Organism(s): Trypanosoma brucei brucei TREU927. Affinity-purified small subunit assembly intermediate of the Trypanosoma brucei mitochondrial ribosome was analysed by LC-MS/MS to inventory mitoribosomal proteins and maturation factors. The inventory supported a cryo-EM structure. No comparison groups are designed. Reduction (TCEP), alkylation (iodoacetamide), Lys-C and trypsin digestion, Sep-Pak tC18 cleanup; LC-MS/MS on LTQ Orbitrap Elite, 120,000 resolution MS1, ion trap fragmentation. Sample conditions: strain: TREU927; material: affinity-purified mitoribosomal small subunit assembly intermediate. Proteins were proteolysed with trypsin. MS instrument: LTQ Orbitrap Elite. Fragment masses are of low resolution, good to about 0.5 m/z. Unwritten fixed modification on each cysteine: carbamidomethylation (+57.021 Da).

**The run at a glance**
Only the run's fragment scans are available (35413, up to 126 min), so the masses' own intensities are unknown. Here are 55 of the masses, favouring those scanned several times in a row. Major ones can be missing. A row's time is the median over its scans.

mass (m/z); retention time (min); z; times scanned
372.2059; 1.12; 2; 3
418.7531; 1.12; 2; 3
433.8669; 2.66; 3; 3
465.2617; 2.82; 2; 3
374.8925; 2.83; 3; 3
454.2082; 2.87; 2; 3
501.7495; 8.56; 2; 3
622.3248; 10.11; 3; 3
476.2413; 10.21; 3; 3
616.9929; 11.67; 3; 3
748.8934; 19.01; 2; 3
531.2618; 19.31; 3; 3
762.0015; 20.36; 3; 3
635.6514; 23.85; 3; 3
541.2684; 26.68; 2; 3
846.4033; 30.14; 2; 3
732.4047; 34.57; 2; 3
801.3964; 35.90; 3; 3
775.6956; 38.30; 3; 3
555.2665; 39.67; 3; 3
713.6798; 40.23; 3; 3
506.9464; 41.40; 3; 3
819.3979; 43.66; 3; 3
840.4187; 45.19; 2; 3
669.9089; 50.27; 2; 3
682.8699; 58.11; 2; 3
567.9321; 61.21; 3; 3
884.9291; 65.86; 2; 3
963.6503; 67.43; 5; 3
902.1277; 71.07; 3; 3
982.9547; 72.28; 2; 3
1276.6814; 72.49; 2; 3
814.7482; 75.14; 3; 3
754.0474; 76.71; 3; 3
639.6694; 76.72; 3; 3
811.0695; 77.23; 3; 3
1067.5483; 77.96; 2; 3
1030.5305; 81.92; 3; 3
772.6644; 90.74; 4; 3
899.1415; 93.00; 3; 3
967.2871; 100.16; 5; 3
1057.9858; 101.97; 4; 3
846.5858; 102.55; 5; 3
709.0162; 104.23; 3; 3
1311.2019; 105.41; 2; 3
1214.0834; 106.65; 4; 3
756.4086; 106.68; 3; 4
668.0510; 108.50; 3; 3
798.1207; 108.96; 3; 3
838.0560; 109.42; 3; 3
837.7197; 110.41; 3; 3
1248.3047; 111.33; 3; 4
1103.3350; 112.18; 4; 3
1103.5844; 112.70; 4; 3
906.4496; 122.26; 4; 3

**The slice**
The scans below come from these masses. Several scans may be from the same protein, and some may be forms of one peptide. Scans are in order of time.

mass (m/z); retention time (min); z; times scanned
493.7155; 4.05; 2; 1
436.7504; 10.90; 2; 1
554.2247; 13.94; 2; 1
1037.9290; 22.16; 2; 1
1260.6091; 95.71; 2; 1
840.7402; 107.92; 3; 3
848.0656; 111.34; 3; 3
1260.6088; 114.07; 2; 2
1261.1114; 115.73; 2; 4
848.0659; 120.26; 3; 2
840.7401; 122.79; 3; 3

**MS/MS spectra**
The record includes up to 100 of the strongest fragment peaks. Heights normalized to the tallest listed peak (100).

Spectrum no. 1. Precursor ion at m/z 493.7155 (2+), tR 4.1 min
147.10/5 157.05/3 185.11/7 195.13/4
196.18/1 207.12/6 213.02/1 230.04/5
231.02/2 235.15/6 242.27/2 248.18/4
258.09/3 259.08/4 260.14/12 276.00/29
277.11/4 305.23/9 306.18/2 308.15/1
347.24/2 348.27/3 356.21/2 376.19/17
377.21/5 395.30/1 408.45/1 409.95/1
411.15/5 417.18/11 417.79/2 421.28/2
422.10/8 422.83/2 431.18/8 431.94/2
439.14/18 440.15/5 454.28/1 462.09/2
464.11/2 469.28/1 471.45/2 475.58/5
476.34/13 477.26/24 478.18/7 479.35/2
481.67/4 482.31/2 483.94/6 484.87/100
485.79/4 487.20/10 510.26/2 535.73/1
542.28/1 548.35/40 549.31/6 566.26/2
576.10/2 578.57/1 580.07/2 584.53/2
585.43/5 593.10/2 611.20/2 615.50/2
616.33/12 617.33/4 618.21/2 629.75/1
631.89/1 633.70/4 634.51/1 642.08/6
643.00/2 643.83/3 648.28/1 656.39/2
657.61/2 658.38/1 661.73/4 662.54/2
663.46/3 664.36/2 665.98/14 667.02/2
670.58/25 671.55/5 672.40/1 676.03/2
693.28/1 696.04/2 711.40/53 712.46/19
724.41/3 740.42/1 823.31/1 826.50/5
Match: CDYATAGTK, 0.99
Source protein: Rhodanese domain-containing protein (Tb09.160.5050, Q38EP7)
Assignments:
  484.87 parent-H2O++
  711.40 y7
  548.35 y6
  276.00 b2
  477.26 y5
  712.46 y7 isotope
  439.14 b3
  376.19 y4
  305.23 y3
  478.18 y5 isotope
  549.31 y6 isotope
  147.10 y1
  377.21 y4 isotope
  411.15 a3
  826.50 y8
  440.15 b3 isotope
  258.09 b2-H2O
  510.26 b4

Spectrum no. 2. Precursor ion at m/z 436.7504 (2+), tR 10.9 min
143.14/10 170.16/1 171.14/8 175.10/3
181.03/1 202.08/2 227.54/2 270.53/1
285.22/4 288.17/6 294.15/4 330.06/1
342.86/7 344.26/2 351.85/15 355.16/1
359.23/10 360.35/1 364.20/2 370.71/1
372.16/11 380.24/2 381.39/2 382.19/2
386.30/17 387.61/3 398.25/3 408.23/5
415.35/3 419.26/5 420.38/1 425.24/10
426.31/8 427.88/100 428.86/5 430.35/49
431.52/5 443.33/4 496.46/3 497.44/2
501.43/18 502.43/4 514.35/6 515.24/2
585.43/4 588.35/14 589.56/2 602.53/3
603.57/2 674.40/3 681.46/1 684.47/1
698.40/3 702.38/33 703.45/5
Match: GLNSAAALR, 0.99
Source protein: Rhodanese domain-containing protein (Tb09.160.5050, Q38EP7)
Assignments:
  427.88 parent-H2O++
  430.35 y4
  702.38 y7
  501.43 y5
  351.85 y7++
  588.35 y6
  372.16 b4
  359.23 y3
  425.24 b5-H2O
  143.14 a2
  171.14 b2
  288.17 y2
  514.35 b6
  431.52 y4 isotope
  703.45 y7 isotope
  585.43 b7
  443.33 b5
  502.43 y5 isotope
  285.22 b3
  698.40 b8
  175.10 y1
  344.26 a4
  515.24 b6 isotope
  360.35 y3 isotope

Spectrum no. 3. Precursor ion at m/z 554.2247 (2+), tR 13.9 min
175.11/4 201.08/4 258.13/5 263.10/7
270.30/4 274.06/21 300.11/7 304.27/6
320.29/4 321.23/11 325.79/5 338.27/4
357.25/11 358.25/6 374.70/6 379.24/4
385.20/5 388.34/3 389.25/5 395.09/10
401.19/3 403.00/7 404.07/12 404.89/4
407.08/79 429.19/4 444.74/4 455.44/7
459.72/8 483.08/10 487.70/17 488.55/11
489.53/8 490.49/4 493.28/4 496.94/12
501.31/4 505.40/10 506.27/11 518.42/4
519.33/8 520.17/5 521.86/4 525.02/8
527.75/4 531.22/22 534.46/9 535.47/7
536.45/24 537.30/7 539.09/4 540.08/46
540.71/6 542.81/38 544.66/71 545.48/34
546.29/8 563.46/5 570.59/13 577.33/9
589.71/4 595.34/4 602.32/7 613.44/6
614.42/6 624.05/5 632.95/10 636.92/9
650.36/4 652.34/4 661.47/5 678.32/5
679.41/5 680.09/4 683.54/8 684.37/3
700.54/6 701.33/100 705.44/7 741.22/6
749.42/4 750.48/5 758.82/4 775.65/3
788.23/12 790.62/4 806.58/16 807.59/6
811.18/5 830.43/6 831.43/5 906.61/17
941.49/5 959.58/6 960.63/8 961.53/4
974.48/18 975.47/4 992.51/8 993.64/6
Match: DSAEQAVSGED, 0.99
Source protein: Rhodanese domain-containing protein (Tb09.160.5050, Q38EP7)
Assignments:
  701.33 b7
  407.08 y4
  531.22 b5
  274.06 b3
  974.48 b10
  788.23 b8
  506.27 y5
  577.33 y6
  992.51 y10
  602.32 b6
  705.44 y7
  263.10 y2
  993.64 y10 isotope
  385.20 b4-H2O
  175.11 a2

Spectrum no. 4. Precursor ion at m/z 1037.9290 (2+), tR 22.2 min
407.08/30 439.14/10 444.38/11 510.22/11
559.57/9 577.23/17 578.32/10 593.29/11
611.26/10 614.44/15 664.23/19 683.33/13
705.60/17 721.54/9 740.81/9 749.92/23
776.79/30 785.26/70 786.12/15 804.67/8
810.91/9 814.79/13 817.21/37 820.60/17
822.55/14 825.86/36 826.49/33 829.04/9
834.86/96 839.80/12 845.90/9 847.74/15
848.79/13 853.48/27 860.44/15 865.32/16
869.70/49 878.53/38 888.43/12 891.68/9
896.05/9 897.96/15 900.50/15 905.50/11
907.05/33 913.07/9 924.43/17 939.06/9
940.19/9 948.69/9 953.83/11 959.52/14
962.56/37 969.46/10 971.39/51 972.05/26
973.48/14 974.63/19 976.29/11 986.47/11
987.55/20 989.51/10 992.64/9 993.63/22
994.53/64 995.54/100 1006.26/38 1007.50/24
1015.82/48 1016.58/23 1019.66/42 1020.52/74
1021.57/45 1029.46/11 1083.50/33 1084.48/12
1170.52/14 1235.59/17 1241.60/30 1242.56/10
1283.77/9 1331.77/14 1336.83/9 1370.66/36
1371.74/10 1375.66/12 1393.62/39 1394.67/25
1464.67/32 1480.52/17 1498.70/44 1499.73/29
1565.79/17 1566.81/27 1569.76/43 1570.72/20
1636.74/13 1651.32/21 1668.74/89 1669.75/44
Against scan 3, the neutral mass is about 967.41 Da heavier. Shared peaks include that scan's y4 and y6. Shifted by that mass: that scan's b3 to 1241.60 (b12 here), b5 to 1498.70 (b14 here), b6 to 1569.76 (b15 here), b7 to 1668.74 (b16 here).
Match: CDYATAGTKDSAEQAVSGED, 0.99
Source protein: Rhodanese domain-containing protein (Tb09.160.5050, Q38EP7)
Assignments:
  1668.74 b16
  1669.75 b16 isotope
  1498.70 b14
  1569.76 b15
  1393.62 y14
  878.53 b17++
  1370.66 b13
  1083.50 b10
  907.05 b18++
  1464.67 y15
  1241.60 b12
  407.08 y4
  1499.73 b14 isotope
  1394.67 y14 isotope
  1570.72 b15 isotope
  664.23 b6-H2O
  1235.59 y12
  577.23 y6
  1565.79 y16
  900.50 y18++
  1170.52 b11
  1636.74 y17
  1084.48 b10 isotope
  888.43 y9-NH3
  1375.66 y14-H2O
  905.50 y9
  510.22 b4
  593.29 b5-H2O
  439.14 b3
  611.26 b5
  1242.56 b12 isotope
  1371.74 b13 isotope

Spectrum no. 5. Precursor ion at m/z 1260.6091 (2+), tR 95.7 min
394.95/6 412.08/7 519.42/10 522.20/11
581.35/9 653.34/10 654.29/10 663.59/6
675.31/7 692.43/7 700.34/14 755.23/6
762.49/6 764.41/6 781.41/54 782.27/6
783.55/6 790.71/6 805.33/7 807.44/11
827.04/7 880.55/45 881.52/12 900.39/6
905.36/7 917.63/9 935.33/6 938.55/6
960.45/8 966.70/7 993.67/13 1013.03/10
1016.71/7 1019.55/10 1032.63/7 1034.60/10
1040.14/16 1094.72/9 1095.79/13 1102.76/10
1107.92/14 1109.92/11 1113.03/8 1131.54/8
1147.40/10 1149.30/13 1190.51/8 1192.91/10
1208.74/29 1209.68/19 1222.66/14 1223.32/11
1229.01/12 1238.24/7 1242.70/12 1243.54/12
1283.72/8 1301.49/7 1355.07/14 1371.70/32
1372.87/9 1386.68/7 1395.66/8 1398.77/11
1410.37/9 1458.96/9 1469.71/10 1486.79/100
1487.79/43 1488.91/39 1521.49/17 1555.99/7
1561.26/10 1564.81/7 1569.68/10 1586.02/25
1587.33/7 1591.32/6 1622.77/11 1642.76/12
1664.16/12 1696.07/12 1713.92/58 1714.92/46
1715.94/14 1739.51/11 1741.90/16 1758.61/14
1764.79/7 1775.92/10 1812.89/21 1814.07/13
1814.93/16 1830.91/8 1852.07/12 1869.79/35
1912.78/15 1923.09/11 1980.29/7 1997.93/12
Match: WGYDSVVQVDYNTLVEAGYVSR, 0.99
Source protein: Rhodanese domain-containing protein (Tb09.160.5050, Q38EP7)
Assignments:
  1486.79 y13
  1713.92 y15
  781.41 y7
  1714.92 y15 isotope
  880.55 y8
  1487.79 y13 isotope
  1371.70 y12
  1208.74 y11
  1812.89 y16
  1209.68 y11 isotope
  993.67 y9
  1814.07 y16 isotope
  881.52 y8 isotope
  522.20 b4
  1622.77 b14-H2O
  807.44 b7
  1034.60 b9
  1469.71 y13-NH3
  581.35 y5
  1372.87 y12 isotope
  917.63 b8-H2O
  1094.72 y10
  1131.54 b10-H2O
  782.27 y7 isotope
  764.41 y7-NH3

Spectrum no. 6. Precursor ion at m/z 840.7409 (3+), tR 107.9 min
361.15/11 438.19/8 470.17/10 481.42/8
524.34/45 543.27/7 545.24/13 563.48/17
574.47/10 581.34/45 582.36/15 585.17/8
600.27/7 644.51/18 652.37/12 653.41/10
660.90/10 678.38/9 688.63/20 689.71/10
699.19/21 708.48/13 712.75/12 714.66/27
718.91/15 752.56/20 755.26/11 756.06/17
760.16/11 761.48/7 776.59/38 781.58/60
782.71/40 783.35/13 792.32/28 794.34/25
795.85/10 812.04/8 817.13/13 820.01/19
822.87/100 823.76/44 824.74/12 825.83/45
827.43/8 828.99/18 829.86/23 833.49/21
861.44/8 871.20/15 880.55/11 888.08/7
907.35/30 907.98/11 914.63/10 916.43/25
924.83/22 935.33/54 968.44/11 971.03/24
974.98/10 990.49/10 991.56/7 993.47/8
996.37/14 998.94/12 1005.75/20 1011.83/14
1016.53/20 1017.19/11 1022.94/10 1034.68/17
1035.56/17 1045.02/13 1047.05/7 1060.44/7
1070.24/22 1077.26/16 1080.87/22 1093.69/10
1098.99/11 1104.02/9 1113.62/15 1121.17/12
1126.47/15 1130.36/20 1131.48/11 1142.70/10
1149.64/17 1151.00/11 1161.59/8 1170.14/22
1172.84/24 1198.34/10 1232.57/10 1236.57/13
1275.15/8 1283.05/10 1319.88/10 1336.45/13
The same neutral mass as scan 5, at another charge, but 12 min later. The peaks in common include that scan's y5, y7, y8 and y9.
Match: WGYDSVVQVDYNTLVEAGYVSR, 0.99
Source protein: Rhodanese domain-containing protein (Tb09.160.5050, Q38EP7)
Assignments:
  781.58 y7
  935.33 b8 or b16++
  581.34 y5
  524.34 y4
  1080.87 b19++
  1016.53 b9-H2O
  1130.36 b20++ or y20-H2O++
  1149.64 b10
  582.36 y5 isotope
  708.48 b6
  652.37 y6
  998.94 b18++
  361.15 y3
  880.55 y8
  993.47 y9
  812.04 b14-H2O++
  861.44 b15-H2O++

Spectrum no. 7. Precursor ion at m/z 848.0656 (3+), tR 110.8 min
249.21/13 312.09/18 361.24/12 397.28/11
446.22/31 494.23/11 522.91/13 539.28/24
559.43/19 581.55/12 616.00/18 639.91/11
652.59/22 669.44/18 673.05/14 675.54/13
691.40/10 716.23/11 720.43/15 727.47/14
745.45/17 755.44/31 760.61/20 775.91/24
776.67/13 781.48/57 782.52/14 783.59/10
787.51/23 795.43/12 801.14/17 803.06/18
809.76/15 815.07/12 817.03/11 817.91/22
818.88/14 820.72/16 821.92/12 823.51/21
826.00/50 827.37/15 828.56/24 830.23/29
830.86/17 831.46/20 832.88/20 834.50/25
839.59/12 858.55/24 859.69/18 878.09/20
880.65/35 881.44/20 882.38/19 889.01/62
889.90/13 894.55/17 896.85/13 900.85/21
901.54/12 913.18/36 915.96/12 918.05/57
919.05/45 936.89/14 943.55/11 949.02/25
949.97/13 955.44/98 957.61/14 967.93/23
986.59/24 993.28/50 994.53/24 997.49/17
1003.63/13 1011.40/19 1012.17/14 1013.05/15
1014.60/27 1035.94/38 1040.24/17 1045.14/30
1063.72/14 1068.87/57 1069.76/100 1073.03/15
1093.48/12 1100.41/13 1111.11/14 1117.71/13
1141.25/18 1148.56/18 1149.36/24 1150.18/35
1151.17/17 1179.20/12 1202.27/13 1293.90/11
Match: none found

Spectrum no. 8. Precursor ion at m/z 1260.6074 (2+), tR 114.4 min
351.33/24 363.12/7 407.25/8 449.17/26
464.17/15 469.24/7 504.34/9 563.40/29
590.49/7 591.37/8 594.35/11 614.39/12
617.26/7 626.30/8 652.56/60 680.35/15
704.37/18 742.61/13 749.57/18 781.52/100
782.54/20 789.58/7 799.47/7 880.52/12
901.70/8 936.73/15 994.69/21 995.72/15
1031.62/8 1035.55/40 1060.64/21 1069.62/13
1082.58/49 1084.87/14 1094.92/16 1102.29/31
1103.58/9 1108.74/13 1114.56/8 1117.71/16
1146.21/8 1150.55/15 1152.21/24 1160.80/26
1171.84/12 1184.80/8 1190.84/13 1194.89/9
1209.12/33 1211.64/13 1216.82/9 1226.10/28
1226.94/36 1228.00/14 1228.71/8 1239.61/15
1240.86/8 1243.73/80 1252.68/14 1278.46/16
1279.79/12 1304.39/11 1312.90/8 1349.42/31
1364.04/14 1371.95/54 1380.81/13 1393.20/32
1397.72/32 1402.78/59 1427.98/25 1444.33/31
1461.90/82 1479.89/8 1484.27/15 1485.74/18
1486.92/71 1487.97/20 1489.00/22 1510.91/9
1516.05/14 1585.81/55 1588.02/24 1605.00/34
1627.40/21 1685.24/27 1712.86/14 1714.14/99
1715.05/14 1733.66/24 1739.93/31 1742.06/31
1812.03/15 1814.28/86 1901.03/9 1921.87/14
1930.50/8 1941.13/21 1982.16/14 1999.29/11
The same neutral mass as scan 6, in a different charge state, but 6 min later. Shared peaks include scan 6's y6, y7 and y8.
Match: WGYDSVVQVDYNTLVEAGYVSR, 0.99
Source protein: Rhodanese domain-containing protein (Tb09.160.5050, Q38EP7)
Assignments:
  781.52 y7
  1714.14 y15
  1486.92 y13
  652.56 y6
  1585.81 y14
  1371.95 y12
  1209.12 y11
  1739.93 b15
  563.40 y5-H2O
  782.54 y7 isotope
  1487.97 y13 isotope
  1094.92 y10
  680.35 a6
  1715.05 y15 isotope
  1982.16 y18-NH3
  1190.84 y11-H2O
  880.52 y8
  1999.29 y18
  504.34 b4-H2O
  1510.91 b13-NH3
  407.25 b3
  591.37 b5-H2O
  1312.90 b11
  789.58 b7-H2O

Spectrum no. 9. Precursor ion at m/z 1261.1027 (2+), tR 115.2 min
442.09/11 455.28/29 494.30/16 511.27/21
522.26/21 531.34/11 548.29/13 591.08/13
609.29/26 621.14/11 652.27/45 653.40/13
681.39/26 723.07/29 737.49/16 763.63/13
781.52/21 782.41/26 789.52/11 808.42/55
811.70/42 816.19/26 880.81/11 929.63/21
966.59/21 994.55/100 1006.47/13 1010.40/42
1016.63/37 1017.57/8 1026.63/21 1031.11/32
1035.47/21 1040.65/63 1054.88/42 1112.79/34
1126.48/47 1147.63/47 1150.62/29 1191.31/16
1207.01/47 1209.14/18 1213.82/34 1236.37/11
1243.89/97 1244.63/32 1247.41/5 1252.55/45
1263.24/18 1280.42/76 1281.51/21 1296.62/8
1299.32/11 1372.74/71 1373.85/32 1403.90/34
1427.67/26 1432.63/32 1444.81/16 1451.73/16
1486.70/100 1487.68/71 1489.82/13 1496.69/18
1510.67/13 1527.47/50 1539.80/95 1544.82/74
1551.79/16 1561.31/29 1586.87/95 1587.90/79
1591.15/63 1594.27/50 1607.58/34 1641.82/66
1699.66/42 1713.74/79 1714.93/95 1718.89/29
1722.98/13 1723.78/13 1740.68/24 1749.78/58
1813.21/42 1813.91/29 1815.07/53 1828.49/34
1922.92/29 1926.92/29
Match: WGYDSVVQVDYN(+0.98)TLVEAGYVSR, 0.80
Source protein: Rhodanese domain-containing protein (Tb09.160.5050, Q38EP7), if the peptide is right
Assignments:
  1586.87 y14
  1714.93 y15
  1587.90 y14 isotope
  1372.74 y12
  1641.82 b14
  652.27 y6
  1016.63 b9-H2O
  1373.85 y12 isotope
  1813.91 y16
  1922.92 b17-H2O
  609.29 b5
  1427.67 b12
  522.26 b4
  781.52 y7
  494.30 a4
  653.40 y6 isotope
  1006.47 a9
  1510.67 b13-H2O
  789.52 b7-H2O

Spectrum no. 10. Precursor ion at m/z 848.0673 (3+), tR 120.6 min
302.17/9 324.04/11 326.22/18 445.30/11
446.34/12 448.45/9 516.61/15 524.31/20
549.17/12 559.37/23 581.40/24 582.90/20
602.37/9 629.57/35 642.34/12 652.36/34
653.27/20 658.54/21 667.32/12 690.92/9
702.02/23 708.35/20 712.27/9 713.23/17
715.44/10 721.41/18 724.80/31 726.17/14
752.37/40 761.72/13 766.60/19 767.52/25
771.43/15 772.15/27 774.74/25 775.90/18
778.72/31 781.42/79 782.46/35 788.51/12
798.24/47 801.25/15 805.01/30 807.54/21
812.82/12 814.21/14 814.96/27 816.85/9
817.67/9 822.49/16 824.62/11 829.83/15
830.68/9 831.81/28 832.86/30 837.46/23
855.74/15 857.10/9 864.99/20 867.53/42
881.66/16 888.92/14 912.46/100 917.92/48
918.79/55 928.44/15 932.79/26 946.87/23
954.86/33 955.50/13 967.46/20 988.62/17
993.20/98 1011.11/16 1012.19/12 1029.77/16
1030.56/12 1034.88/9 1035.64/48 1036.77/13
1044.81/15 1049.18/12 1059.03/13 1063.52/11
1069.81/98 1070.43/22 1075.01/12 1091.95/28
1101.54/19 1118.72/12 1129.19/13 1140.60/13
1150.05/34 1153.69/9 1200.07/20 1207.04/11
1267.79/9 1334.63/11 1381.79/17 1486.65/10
Relative to scan 5, this peptide measures about 21.98 Da heavier. Recurring here: that scan's b7, y5 and y7.
Match: WGYDSVVQVDYNTLVEAGYVSR + a sodium ion in place of a proton (+21.982 Da) (site open), 0.90
Source protein: Rhodanese domain-containing protein (Tb09.160.5050, Q38EP7)
Assignments:
  781.42 y7
  917.92 y16++
  782.46 y7 isotope
  652.36 y6
  1150.05 y20++
  724.80 b12++
  831.81 b14++
  581.40 y5
  807.54 b7
  967.46 y17++
  524.31 y4
  708.35 b6
  881.66 b15++
  1011.11 y18++
  1334.63 b11

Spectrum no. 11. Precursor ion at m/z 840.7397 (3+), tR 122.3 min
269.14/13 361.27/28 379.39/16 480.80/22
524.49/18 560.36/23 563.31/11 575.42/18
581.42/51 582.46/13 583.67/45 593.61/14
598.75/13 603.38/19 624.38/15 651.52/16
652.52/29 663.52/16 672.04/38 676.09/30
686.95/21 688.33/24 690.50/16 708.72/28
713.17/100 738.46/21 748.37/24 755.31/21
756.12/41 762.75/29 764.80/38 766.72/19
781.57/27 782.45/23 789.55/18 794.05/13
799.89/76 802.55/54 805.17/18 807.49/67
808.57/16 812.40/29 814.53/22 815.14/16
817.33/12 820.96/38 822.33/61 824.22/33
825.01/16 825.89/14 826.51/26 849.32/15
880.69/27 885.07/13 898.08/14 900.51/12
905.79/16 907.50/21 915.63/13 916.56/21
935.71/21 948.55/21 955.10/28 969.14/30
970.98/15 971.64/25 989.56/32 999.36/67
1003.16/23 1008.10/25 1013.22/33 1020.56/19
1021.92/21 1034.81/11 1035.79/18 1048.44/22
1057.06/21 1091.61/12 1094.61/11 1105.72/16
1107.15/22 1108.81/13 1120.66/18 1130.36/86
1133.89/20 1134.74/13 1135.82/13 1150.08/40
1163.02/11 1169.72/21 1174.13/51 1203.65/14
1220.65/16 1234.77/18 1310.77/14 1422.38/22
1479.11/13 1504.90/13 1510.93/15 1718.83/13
The same neutral mass as scan 8, at another charge, but 8 min later. The peaks in common include that scan's y6, y7, y8 and y10.
Match: WGYDSVVQVDYNTLVEAGYVSR, 0.99
Source protein: Rhodanese domain-containing protein (Tb09.160.5050, Q38EP7)
Assignments:
  1130.36 b20++
  807.49 b7
  999.36 b18++
  581.42 y5
  764.80 b13++
  820.96 b14++
  652.52 y6
  361.27 y3
  781.57 y7
  880.69 y8
  524.49 y4
  808.57 b7 isotope
  582.46 y5 isotope
  1094.61 y10

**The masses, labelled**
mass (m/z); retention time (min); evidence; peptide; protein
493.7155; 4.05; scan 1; CDYATAGTK; Rhodanese domain-containing protein (Q38EP7)
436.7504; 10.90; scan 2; GLNSAAALR; Rhodanese domain-containing protein (Q38EP7)
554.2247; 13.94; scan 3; DSAEQAVSGED; Rhodanese domain-containing protein (Q38EP7)
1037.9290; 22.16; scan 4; CDYATAGTKDSAEQAVSGED; Rhodanese domain-containing protein (Q38EP7)
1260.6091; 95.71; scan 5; WGYDSVVQVDYNTLVEAGYVSR; Rhodanese domain-containing protein (Q38EP7)
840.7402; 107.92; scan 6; WGYDSVVQVDYNTLVEAGYVSR; Rhodanese domain-containing protein (Q38EP7)
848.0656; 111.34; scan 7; unassigned; -
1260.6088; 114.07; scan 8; WGYDSVVQVDYNTLVEAGYVSR; Rhodanese domain-containing protein (Q38EP7)
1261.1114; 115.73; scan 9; WGYDSVVQVDYN(+0.98)TLVEAGYVSR (uncertain); Rhodanese domain-containing protein (Q38EP7), if the peptide is right
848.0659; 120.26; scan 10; WGYDSVVQVDYNTLVEAGYVSR with a sodium ion in place of a proton (+21.982 Da); the site is not settled; Rhodanese domain-containing protein (Q38EP7)
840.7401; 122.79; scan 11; WGYDSVVQVDYNTLVEAGYVSR; Rhodanese domain-containing protein (Q38EP7)

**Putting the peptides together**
- Scans 1, 2, 3, 4, 5, 6, 8, 10 and 11: 5 peptides of Rhodanese domain-containing protein (Tb09.160.5050, Q38EP7). These scans cover residues 111-119 and 121-162 of its 162 residues. Scan 9 may belong here too.